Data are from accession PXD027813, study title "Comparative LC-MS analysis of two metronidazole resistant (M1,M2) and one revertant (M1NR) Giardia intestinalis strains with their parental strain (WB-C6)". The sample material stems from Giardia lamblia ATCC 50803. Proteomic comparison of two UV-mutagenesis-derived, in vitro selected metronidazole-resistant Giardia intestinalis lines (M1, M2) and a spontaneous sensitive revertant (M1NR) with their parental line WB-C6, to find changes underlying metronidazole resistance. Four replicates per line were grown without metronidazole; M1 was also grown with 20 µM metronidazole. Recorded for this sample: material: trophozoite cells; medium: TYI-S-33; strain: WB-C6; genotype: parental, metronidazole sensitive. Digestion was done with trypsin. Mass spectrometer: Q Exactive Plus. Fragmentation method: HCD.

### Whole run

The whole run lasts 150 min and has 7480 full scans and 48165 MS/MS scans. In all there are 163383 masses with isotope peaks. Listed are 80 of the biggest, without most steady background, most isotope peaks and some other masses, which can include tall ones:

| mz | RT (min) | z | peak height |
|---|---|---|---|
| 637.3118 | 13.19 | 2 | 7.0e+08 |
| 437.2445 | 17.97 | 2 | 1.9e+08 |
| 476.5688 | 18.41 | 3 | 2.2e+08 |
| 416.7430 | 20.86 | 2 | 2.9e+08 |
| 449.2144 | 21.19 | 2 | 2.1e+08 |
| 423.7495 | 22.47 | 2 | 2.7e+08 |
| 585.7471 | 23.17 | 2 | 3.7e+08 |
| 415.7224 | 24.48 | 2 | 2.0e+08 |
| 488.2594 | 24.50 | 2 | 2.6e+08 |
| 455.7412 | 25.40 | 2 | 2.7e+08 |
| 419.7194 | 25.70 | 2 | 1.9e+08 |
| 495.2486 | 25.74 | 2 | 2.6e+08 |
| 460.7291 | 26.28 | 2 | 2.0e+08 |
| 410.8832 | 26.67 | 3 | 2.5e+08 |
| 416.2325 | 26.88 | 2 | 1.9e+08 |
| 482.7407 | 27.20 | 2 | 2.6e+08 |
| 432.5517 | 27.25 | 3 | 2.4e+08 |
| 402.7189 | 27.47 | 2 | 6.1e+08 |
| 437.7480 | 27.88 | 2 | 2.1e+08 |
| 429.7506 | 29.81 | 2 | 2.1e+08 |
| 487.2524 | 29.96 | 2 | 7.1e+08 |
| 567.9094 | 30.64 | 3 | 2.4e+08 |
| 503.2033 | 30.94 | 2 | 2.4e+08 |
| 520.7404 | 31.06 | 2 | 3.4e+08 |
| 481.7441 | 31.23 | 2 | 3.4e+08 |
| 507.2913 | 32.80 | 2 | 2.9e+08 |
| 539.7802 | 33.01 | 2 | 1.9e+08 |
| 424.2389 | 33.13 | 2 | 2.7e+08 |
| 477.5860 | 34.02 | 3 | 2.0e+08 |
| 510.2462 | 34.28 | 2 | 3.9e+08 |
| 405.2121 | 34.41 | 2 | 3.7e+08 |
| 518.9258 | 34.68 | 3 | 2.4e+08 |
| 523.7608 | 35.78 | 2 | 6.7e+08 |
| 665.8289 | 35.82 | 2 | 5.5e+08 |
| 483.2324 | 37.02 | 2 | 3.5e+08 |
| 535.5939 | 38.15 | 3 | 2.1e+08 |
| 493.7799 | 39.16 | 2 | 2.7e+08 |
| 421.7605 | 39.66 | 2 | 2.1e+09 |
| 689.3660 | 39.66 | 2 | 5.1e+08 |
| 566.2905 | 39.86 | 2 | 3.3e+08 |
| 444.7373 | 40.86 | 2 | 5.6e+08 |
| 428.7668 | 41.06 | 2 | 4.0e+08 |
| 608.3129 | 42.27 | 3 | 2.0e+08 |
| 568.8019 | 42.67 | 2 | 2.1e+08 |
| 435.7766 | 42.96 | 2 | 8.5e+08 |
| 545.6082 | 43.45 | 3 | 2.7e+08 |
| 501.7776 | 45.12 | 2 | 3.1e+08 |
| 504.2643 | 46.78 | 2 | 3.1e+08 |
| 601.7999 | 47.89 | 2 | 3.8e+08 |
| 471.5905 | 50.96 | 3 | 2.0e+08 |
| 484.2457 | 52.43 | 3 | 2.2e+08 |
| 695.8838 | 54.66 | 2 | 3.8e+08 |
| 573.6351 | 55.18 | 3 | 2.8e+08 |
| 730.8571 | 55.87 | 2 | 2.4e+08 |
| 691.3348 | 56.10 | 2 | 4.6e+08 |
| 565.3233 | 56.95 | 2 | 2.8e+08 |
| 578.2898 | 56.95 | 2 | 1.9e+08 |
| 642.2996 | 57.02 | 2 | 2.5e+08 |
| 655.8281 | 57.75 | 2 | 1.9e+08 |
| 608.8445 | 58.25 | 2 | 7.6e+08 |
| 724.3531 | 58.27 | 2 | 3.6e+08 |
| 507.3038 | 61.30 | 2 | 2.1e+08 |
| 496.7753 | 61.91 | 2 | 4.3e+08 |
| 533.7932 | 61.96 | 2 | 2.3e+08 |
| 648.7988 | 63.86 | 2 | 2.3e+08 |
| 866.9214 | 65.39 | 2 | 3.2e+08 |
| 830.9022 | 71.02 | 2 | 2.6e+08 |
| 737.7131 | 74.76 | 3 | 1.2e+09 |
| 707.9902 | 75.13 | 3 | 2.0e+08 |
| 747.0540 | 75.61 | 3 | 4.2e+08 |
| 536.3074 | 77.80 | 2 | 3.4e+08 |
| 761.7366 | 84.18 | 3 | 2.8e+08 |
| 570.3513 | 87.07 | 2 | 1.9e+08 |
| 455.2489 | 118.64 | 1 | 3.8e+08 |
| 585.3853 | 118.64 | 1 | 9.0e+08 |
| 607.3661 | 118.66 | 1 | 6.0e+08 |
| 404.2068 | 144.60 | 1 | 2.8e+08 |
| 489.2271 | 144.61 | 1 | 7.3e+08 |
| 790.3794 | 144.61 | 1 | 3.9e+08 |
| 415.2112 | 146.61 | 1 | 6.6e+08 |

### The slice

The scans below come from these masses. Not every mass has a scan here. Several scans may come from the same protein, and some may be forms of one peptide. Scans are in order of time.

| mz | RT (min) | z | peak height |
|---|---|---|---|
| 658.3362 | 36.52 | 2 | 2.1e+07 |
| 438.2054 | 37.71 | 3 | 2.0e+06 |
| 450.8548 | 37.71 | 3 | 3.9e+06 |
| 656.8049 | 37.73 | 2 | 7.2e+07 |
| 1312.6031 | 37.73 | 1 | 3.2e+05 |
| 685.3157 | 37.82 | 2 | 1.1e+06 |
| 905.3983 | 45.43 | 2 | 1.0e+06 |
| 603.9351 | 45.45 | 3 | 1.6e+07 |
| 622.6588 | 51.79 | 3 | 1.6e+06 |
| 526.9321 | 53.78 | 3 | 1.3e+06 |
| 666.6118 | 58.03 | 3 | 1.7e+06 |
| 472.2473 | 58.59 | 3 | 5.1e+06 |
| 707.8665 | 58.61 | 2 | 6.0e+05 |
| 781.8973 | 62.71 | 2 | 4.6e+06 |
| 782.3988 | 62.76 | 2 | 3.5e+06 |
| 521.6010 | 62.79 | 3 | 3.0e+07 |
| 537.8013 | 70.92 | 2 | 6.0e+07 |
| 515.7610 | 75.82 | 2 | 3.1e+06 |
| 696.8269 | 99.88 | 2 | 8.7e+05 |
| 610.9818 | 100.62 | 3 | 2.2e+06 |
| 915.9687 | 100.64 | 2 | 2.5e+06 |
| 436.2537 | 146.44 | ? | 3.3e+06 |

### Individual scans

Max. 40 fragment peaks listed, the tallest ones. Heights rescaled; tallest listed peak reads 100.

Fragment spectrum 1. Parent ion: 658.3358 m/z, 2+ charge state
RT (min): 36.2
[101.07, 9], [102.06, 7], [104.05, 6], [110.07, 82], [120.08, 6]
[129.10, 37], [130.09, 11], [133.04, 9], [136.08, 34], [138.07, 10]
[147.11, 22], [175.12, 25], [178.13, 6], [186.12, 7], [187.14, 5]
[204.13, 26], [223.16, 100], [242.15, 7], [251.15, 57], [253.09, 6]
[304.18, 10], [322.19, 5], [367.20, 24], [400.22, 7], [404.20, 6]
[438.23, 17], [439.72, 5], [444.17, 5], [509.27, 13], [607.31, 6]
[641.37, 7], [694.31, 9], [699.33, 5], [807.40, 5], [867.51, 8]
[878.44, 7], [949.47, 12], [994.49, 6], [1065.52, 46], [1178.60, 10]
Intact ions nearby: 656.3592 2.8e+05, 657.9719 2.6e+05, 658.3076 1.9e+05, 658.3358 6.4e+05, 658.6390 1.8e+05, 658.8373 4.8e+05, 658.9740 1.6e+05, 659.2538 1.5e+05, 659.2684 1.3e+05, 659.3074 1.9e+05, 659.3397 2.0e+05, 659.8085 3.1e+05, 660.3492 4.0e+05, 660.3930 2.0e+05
Identified fragments: 102.06: imm. E | 110.07: imm. H | 129.10: y1-H2O | 130.09: y1-NH3 | 136.08: imm. Y | 147.11: y1 | 186.12: y2-H2O | 204.13: y2 | 223.16: a2 | 251.15: b2 | 304.18: b3-H2O | 322.19: b3 | 367.20: y3 | 404.20: b7^2 | 438.23: y4 | 439.72: b8^2 | 444.17: int AENE | 509.27: y5 | 694.31: b6 | 807.40: b7 | 878.44: b8 | 949.47: b9 | 994.49: y9 | 1065.52: y10 | 1178.60: y11
Best candidate: HIAENEIAAYGK
Chance of being right: 0.99

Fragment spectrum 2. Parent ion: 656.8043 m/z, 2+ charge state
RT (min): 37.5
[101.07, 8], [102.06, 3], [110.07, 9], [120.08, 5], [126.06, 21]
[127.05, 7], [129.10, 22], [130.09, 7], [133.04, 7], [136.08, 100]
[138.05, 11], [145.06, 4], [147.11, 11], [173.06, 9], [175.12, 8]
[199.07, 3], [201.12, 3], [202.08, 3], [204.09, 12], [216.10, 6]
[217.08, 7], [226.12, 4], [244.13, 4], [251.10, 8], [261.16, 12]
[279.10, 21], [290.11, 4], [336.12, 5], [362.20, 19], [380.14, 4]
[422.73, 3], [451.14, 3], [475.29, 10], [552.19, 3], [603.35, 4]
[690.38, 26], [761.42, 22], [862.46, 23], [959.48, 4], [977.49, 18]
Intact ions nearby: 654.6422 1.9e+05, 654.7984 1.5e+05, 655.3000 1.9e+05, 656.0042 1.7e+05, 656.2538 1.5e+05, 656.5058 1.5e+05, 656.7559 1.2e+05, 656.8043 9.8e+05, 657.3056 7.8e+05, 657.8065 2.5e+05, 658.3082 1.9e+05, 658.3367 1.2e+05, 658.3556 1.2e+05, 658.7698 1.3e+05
Identified fragments: 101.07: imm. Q | 129.10: y1-H2O | 130.09: y1-NH3 | 136.08: imm. Y | 145.06: a2 | 147.11: y1 | 173.06: b2 | 199.07: int DT-H2O | 216.10: int SQ | 217.08: int DT | 244.13: y2-NH3 | 251.10: int DY-CO | 261.16: y2 | 279.10: int DY | 336.12: b3 | 362.20: y3 | 380.14: int YDT | 422.73: y8-H2O^2 | 475.29: y4 | 552.19: b5 | 603.35: y5 | 690.38: y6 | 761.42: y7 | 862.46: y8 | 959.48: y9-H2O | 977.49: y9
Best candidate: GDYDTASQLTNK
Chance of being right: 0.99

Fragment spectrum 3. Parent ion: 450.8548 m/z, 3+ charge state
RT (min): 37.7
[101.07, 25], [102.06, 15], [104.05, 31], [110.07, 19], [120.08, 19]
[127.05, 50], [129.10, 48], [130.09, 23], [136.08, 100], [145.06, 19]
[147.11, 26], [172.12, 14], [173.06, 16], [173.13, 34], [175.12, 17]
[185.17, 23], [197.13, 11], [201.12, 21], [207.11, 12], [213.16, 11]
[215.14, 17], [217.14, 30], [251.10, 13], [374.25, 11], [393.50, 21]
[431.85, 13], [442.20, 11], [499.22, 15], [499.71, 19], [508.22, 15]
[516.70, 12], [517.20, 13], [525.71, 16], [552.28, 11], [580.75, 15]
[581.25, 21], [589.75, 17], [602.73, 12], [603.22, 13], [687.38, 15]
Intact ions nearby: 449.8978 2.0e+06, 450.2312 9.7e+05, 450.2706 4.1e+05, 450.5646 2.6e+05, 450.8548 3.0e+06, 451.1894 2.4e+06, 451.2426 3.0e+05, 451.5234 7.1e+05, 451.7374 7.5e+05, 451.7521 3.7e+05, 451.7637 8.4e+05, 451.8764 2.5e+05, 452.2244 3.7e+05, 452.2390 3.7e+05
Identified fragments: 101.07: imm. Q | 129.10: y1-H2O | 130.09: y1-NH3 | 136.08: imm. Y | 145.06: a2 | 147.11: y1 | 173.06: b2 | 393.50: y10^3 | 431.85: y11^3 | 499.22: y9-H2O^2 | 499.71: y9-NH3^2 | 508.22: y9^2 | 580.75: y10-H2O^2 | 581.25: y10-NH3^2 | 589.75: y10^2
Best candidate: GDYDTASQLTNK plus a calcium ion in place of two protons (+37.947 Da), site not determined
Chance of being right: 0.25
Could also be: something else (0.75)

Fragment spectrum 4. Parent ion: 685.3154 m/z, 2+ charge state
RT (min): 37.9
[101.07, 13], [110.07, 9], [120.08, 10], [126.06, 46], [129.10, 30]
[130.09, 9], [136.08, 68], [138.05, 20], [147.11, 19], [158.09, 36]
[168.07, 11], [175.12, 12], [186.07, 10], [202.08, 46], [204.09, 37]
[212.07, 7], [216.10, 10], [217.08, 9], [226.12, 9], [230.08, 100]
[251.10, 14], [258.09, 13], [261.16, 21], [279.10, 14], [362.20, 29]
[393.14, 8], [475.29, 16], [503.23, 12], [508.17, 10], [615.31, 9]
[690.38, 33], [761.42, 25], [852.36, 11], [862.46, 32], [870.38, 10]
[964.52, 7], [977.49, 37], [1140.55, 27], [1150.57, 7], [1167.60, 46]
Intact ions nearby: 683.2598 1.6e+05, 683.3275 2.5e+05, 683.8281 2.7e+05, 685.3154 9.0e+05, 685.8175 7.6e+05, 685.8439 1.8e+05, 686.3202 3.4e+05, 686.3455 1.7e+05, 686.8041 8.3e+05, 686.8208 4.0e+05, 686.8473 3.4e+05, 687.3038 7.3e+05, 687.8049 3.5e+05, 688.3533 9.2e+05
Identified fragments: 101.07: imm. Q | 129.10: y1-H2O | 130.09: y1-NH3 | 136.08: imm. Y | 147.11: y1 | 202.08: a2 | 212.07: b2-H2O | 216.10: int SQ | 217.08: int DT | 230.08: b2 | 251.10: int DY-CO | 261.16: y2 | 279.10: int DY | 362.20: y3 | 393.14: b3 | 475.29: y4 | 508.17: b4 | 690.38: y6 | 761.42: y7 | 862.46: y8 | 977.49: y9 | 1140.55: y10
Best candidate: [Carbamidomethyl]-GDYDTASQLTNK
Chance of being right: 0.40
Could also be: GD[Carbamidomethyl]YDTASQLTNK (0.35); something else (0.25)
Same sequence; the site is what is uncertain.

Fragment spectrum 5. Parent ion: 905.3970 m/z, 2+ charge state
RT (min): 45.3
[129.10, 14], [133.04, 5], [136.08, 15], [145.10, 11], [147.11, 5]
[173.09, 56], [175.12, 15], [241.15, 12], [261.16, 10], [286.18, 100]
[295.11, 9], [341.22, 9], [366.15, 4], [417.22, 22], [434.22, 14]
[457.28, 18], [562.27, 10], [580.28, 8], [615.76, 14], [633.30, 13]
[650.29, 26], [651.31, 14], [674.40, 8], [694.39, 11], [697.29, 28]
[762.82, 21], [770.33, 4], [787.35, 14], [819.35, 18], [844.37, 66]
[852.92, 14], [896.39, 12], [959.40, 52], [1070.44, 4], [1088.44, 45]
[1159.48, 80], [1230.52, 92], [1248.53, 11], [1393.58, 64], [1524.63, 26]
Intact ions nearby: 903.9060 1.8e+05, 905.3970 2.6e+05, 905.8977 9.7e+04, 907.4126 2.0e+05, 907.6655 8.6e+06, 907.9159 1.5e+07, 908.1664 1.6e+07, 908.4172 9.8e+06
Identified fragments: 133.04: imm. C(cam) | 136.08: imm. Y | 145.10: a2 | 173.09: b2 | 175.12: y1 | 286.18: b3 | 295.11: int MY | 366.15: int MYA | 417.22: b4 | 434.22: y3 | 562.27: b5-H2O | 580.28: b5 | 615.76: y11^2 | 633.30: b6-H2O | 650.29: y5 | 651.31: b6 | 697.29: y12^2 | 762.82: y13^2 | 770.33: y6-NH3 | 787.35: y6 | 819.35: y14^2 | 844.37: y7 | 896.39: prec-H2O^2 | 959.40: y8 | 1070.44: y9-H2O | 1088.44: y9 | 1159.48: y10 | 1230.52: y11 | 1393.58: y12 | 1524.63: y13
Best candidate: TALMYAAEN[Deamidated]GHSEC[Carbamidomethyl]VR
Chance of being right: 0.99

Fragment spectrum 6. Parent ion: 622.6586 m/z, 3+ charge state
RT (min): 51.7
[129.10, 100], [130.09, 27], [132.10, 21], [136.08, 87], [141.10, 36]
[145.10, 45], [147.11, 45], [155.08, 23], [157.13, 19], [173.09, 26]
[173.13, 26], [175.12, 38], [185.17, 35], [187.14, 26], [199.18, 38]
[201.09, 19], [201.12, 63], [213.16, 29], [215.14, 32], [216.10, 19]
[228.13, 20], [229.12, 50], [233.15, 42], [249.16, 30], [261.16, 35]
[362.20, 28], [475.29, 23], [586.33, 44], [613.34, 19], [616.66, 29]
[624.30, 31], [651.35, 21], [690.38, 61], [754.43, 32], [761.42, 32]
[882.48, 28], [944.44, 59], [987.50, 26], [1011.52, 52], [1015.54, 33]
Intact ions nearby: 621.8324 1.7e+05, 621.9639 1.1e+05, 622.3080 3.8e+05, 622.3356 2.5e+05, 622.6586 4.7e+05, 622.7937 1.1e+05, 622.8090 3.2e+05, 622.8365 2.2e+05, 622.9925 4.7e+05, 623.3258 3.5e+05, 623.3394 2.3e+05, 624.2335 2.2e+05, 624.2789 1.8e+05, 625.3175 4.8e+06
Compared with scan 2, the neutral mass is about 553.36 Da heavier. Shared peaks include that scan's y1, y2, y3, y4, y6 and y7.
Identified fragments: 129.10: y1-H2O | 130.09: y1-NH3 | 136.08: imm. Y | 147.11: y1 | 173.09: y3-NH3^2 | 261.16: y2 | 362.20: y3 | 475.29: y4 | 616.66: prec-H2O^3 | 690.38: y6 | 761.42: y7
Best candidate: QAILKGDYDTASQLTNK
Chance of being right: 0.90

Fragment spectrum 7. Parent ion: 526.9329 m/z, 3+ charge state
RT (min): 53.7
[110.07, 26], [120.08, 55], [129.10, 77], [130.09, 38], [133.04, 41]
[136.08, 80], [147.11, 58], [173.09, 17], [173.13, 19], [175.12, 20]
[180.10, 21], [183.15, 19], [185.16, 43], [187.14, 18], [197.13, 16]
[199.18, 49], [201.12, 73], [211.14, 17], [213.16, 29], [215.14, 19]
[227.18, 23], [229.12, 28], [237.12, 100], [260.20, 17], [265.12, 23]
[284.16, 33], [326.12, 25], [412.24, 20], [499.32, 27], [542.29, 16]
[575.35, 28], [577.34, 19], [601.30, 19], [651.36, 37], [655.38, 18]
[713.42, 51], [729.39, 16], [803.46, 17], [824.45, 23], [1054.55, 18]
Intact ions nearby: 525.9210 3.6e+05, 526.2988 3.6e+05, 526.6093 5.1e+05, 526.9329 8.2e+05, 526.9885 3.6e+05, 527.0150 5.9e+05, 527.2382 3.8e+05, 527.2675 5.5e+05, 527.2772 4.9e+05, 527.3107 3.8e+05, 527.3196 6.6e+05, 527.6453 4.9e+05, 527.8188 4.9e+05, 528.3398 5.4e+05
Identified fragments: 110.07: imm. H | 129.10: y1-H2O | 130.09: y1-NH3 | 136.08: imm. Y | 147.11: y1 | 187.14: y3^2 | 237.12: a2 | 260.20: y2 | 265.12: b2 | 601.30: y11^2 | 1054.55: y10
Best candidate: TYLM[Oxidation]SAAEHGELLK
Chance of being right: 0.90

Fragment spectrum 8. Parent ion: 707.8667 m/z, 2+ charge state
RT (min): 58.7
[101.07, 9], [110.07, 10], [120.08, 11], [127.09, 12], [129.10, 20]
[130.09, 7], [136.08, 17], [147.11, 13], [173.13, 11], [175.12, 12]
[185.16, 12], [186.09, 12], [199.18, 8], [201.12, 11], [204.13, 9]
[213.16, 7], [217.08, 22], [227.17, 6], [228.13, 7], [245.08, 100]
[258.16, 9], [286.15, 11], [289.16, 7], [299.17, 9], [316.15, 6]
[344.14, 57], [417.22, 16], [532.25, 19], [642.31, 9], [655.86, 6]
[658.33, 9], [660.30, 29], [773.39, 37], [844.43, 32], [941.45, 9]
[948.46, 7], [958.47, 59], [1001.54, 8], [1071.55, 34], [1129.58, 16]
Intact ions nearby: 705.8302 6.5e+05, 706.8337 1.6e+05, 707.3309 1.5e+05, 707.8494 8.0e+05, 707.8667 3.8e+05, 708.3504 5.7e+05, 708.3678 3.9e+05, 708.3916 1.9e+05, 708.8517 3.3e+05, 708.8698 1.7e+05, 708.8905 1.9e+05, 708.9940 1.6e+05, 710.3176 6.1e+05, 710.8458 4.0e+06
Identified fragments: 101.07: imm. Q | 120.08: imm. F | 129.10: y1-H2O | 130.09: y1-NH3 | 136.08: imm. Y | 147.11: y1 | 204.13: y2 | 258.16: a2 | 286.15: b2 | 658.33: y10^2 | 1129.58: y9
Best candidate: VWFYRPYQAGK
Chance of being right: 0.90
Another precursor seems to contribute: DEVLNALQDQNR (2+, m/z 707.85): 175.12: y1 | 245.08: b2 | 289.16: y2 | 344.14: b3 | 417.22: y3 | 532.25: y4 | 642.31: b6 | 660.30: y5 | 773.39: y6 | 844.43: y7 | 958.47: y8 | 1071.55: y9

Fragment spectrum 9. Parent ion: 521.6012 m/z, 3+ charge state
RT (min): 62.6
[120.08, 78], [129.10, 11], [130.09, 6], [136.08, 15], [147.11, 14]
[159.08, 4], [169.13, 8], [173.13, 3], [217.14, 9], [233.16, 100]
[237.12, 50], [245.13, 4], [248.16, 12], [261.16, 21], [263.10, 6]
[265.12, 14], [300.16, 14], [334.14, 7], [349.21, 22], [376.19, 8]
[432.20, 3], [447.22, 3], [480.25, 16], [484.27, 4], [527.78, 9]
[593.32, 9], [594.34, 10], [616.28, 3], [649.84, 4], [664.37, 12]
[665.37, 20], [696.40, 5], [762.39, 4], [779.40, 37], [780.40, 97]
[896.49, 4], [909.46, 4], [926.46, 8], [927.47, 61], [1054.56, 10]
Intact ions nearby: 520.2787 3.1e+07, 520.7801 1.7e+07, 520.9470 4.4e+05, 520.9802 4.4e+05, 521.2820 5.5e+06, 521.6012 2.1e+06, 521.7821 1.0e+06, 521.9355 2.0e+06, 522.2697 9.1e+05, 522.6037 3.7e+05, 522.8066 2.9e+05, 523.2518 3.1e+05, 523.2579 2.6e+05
Compared with scan 7, the neutral mass is about 16.00 Da lighter. Shared peaks include scan 7's b2, y1 and y10.
Identified fragments: 129.10: y1-H2O | 130.09: y1-NH3 | 136.08: imm. Y | 147.11: y1 | 237.12: a2 | 265.12: b2 | 484.27: y9^2 | 527.78: y10^2 | 649.84: y12^2 | 696.40: y6 | 896.49: y8 | 1054.56: y10
Best candidate: TYLMSAAEHGELLK
Chance of being right: 0.90

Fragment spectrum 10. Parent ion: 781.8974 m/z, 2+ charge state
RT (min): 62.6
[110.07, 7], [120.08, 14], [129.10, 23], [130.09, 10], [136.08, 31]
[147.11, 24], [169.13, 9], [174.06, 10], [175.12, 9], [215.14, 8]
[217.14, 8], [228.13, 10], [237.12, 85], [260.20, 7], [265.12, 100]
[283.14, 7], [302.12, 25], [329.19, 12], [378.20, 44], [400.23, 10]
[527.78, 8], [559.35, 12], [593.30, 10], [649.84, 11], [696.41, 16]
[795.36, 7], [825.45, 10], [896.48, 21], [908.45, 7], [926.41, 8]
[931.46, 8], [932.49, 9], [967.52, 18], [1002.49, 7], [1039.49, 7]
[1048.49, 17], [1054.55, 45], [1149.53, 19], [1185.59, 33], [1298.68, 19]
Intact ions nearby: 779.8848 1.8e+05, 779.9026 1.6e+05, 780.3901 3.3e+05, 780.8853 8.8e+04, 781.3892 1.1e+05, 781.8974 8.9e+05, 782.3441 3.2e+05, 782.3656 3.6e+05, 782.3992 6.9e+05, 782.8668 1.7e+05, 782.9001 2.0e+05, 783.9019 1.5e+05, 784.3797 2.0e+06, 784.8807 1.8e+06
Same neutral mass as scan 9, in a different charge state and at about the same time. Shared peaks include that scan's b2, y1, y6, y8, y10, y10^2 and y12^2.
Identified fragments: 110.07: imm. H | 129.10: y1-H2O | 130.09: y1-NH3 | 136.08: imm. Y | 147.11: y1 | 237.12: a2 | 260.20: y2 | 265.12: b2 | 378.20: b3 | 527.78: y10^2 | 559.35: y5 | 593.30: y11^2 | 649.84: y12^2 | 696.41: y6 | 825.45: y7 | 896.48: y8 | 967.52: y9 | 1054.55: y10 | 1185.59: y11 | 1298.68: y12
Best candidate: TYLMSAAEHGELLK
Chance of being right: 0.99

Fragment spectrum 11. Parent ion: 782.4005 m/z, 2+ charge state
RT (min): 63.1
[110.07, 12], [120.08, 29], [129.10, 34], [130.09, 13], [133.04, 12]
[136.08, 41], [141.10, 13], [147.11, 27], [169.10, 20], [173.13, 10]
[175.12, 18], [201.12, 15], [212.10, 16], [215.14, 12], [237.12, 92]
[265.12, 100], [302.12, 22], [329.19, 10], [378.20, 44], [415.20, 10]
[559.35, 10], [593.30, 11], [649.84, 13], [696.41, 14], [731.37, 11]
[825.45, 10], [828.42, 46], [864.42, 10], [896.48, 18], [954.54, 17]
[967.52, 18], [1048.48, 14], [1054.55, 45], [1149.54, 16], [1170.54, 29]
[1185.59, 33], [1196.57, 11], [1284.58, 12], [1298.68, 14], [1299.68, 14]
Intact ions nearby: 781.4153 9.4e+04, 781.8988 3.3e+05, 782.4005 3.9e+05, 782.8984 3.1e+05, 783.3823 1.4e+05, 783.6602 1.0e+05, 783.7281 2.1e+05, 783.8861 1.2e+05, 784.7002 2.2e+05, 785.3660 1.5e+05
Identified fragments: 110.07: imm. H | 129.10: y1-H2O | 130.09: y1-NH3 | 136.08: imm. Y | 147.11: y1 | 237.12: a2 | 265.12: b2 | 378.20: b3 | 559.35: y5 | 593.30: y11^2 | 649.84: y12^2 | 696.41: y6 | 731.37: y13^2 | 825.45: y7 | 896.48: y8 | 967.52: y9 | 1054.55: y10 | 1185.59: y11 | 1298.68: y12 | 1299.68: y12 13C
Best candidate: TYLMSAAEHGELLK at M+1
Chance of being right: 0.99

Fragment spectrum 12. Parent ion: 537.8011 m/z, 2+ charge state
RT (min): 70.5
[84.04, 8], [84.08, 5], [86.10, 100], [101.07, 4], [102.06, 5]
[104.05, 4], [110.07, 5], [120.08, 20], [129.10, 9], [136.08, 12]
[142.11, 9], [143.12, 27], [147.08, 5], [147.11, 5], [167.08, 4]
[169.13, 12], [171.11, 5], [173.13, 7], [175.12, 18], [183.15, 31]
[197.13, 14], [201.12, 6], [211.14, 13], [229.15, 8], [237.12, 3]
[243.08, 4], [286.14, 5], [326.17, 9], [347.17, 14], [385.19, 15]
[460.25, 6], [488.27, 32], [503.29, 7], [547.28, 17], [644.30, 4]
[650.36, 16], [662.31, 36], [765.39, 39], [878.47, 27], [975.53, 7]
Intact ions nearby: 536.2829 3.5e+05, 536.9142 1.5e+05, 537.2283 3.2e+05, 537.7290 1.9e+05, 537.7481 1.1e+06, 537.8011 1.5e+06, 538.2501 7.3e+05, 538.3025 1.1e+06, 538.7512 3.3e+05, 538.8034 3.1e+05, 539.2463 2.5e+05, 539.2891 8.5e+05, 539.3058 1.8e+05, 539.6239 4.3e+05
Identified fragments: 86.10: imm. L/I | 120.08: imm. F | 169.13: a2 | 175.12: y1 | 183.15: int PL-CO | 197.13: b2 | 211.14: int PL | 326.17: int PLD | 488.27: y8^2 | 503.29: y4 | 650.36: y5 | 765.39: y6 | 878.47: y7 | 975.53: y8
Best candidate: VPLDFTNLR
Chance of being right: 0.99

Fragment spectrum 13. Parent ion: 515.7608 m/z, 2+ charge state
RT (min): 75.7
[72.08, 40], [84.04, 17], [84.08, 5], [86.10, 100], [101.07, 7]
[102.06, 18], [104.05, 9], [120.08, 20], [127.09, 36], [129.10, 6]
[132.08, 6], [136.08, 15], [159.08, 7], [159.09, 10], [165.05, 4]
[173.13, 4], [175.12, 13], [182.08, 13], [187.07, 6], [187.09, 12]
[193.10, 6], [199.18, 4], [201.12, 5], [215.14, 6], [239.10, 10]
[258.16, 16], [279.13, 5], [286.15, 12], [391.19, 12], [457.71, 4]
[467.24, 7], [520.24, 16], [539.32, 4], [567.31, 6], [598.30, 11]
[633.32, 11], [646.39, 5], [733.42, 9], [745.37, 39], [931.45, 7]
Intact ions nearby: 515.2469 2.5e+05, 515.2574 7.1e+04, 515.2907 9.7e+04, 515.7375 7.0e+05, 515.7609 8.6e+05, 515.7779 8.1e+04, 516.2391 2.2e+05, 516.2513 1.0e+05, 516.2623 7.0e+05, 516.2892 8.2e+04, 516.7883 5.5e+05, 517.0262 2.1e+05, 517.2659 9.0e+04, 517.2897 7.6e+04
Identified fragments: 72.08: imm. V | 120.08: imm. F | 136.08: imm. Y | 159.09: imm. W | 182.08: y1 | 258.16: a2 | 279.13: y2 | 286.15: b2 | 457.71: y6-NH3^2 | 467.24: int FYR | 598.30: y4 | 745.37: y5 | 931.45: y6
Best candidate: VWFYRPY
Chance of being right: 0.98

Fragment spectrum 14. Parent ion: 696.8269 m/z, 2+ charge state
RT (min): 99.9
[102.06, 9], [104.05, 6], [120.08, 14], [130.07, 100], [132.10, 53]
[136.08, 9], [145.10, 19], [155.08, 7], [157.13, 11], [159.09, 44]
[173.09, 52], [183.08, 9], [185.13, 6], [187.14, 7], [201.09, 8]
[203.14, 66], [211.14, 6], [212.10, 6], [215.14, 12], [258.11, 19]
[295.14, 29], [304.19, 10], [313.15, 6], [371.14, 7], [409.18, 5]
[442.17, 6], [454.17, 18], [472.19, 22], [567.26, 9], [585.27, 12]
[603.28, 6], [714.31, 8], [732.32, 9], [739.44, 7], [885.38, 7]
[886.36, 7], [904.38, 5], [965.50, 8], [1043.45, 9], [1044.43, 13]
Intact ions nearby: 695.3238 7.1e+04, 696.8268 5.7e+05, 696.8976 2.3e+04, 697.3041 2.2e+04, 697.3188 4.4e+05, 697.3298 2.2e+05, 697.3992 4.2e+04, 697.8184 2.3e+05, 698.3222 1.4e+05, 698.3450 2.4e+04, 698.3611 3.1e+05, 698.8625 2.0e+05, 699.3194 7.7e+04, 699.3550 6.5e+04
Identified fragments: 102.06: a1 | 104.05: imm. M | 132.10: y1 | 159.09: imm. W | 173.09: a2 | 183.08: b2-H2O | 185.13: y2-H2O | 187.14: int TL-CO | 201.09: b2 | 203.14: y2 | 215.14: int TL | 258.11: b3 | 304.19: y3 | 371.14: b4-H2O | 472.19: b5-H2O | 585.27: b6-H2O | 603.28: b6 | 714.31: b7-H2O | 732.32: b7 | 885.38: b9-H2O | 886.36: b9-NH3
Best candidate: EAGMTLENGWTAL
Chance of being right: 0.99

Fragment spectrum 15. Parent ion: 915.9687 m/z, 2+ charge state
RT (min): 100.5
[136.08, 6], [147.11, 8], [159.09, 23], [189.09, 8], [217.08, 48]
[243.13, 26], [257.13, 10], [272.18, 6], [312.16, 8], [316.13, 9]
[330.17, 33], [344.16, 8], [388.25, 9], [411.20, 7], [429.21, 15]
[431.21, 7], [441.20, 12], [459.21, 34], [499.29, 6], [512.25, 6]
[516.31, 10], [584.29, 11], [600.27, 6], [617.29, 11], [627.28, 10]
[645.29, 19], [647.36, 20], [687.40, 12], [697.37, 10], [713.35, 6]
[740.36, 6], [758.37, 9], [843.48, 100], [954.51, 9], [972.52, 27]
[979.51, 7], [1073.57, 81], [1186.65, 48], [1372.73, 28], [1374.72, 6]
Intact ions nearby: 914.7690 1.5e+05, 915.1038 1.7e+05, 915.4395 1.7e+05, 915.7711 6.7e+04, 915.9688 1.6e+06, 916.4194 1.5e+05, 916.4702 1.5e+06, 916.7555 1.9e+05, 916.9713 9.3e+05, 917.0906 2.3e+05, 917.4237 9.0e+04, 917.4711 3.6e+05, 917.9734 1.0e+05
Identified fragments: 147.11: y1 | 159.09: imm. W | 189.09: a2 | 217.08: b2 | 243.13: int EL | 312.16: b3-H2O | 316.13: int EW | 330.17: b3 | 388.25: y3 | 411.20: int LEW-H2O | 429.21: int LEW | 431.21: a4 | 441.20: b4-H2O | 459.21: b4 | 499.29: y4-NH3 | 516.31: y4 | 584.29: int PVMQQ | 617.29: a5 | 627.28: b5-H2O | 645.29: b5 | 647.36: y5 | 697.37: int PVMQQI | 740.36: b6-H2O | 758.37: b6 | 843.48: y7 | 954.51: y8-H2O | 972.52: y8 | 1073.57: y9 | 1186.65: y10 | 1372.73: y11
Best candidate: SELEWLTEPVMQQIK
Chance of being right: 0.99

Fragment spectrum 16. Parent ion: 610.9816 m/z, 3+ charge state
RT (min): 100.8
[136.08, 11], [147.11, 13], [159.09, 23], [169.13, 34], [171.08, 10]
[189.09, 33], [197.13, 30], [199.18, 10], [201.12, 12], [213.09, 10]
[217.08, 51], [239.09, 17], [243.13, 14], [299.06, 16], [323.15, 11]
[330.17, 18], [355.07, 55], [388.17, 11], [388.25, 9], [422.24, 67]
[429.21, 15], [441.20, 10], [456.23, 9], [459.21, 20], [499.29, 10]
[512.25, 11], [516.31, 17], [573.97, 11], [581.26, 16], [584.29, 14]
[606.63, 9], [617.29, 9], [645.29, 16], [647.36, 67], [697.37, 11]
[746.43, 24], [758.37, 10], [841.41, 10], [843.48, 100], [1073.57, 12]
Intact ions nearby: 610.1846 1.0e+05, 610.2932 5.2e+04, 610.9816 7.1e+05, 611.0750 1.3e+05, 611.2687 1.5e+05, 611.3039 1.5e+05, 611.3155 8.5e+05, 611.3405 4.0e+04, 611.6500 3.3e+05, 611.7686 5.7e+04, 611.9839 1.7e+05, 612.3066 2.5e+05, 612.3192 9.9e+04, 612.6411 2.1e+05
The same neutral mass as scan 15, in a different charge state and at about the same time. The peaks in common include that scan's b5, b6, y1, y3, y4, y5, y7 and y9.
Identified fragments: 147.11: y1 | 159.09: imm. W | 169.13: int PV-CO | 189.09: a2 | 197.13: int PV | 217.08: b2 | 243.13: int EL | 330.17: b3 | 388.17: int MQQ | 388.25: y3 | 422.24: y7^2 | 429.21: int LEW | 441.20: b4-H2O | 456.23: int PVMQ | 459.21: b4 | 499.29: y4-NH3 | 516.31: y4 | 584.29: int PVMQQ | 617.29: a5 | 645.29: b5 | 647.36: y5 | 697.37: int PVMQQI | 746.43: y6 | 758.37: b6 | 841.41: b7-H2O | 843.48: y7 | 1073.57: y9
Best candidate: SELEWLTEPVMQQIK
Chance of being right: 0.99

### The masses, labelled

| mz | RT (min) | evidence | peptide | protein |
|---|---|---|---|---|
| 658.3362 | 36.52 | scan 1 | HIAENEIAAYGK | Ankyrin repeat protein 1 (A8B440) |
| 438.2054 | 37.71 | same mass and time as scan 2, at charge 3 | GDYDTASQLTNK | Ankyrin repeat protein 1 (A8B440) |
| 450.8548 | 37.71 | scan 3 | GDYDTASQLTNK, carrying a calcium ion in place of two protons (+37.947 Da) at an undetermined site (only a guess) | Ankyrin repeat protein 1 (A8B440), if the peptide is right |
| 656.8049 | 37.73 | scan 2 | GDYDTASQLTNK | Ankyrin repeat protein 1 (A8B440) |
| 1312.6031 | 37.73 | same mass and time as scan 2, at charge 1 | GDYDTASQLTNK | Ankyrin repeat protein 1 (A8B440) |
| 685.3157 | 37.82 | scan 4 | [Carbamidomethyl]-GDYDTASQLTNK (only a guess) | Ankyrin repeat protein 1 (A8B440), if the peptide is right |
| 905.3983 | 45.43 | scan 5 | TALMYAAEN[Deamidated]GHSEC[Carbamidomethyl]VR | Ankyrin repeat protein 1 (A8B440) |
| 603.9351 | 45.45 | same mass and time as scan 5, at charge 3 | TALMYAAEN[Deamidated]GHSEC[Carbamidomethyl]VR | Ankyrin repeat protein 1 (A8B440) |
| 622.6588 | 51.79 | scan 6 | QAILKGDYDTASQLTNK | Ankyrin repeat protein 1 (A8B440) |
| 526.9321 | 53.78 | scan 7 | TYLM[Oxidation]SAAEHGELLK | Ankyrin repeat protein 1 (A8B440) |
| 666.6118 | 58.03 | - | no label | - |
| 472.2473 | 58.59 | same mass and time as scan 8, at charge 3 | VWFYRPYQAGK | Ankyrin repeat protein 1 (A8B440) |
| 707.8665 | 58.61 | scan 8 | VWFYRPYQAGK | Ankyrin repeat protein 1 (A8B440) |
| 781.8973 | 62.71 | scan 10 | TYLMSAAEHGELLK | Ankyrin repeat protein 1 (A8B440) |
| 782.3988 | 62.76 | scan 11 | TYLMSAAEHGELLK at M+1 | Ankyrin repeat protein 1 (A8B440) |
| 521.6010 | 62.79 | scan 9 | TYLMSAAEHGELLK | Ankyrin repeat protein 1 (A8B440) |
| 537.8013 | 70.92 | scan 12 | VPLDFTNLR | Ankyrin repeat protein 1 (A8B440) |
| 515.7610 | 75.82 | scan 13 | VWFYRPY | Ankyrin repeat protein 1 (A8B440) |
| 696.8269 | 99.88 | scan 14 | EAGMTLENGWTAL | Ankyrin repeat protein 1 (A8B440) |
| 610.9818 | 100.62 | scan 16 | SELEWLTEPVMQQIK | Ankyrin repeat protein 1 (A8B440) |
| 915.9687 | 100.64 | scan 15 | SELEWLTEPVMQQIK | Ankyrin repeat protein 1 (A8B440) |
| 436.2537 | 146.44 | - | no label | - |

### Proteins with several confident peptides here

- Scans 1, 2, 5, 6, 7, 8, 9, 10, 11, 12, 13, 14, 15 and 16: 10 peptides of Ankyrin repeat protein 1 (GL50803_0027925, A8B440). These scans cover residues 564-575, 591-631, 638-662, 669-684 and 690-702 of its 786 residues. Scans 3 and 4 may belong here too.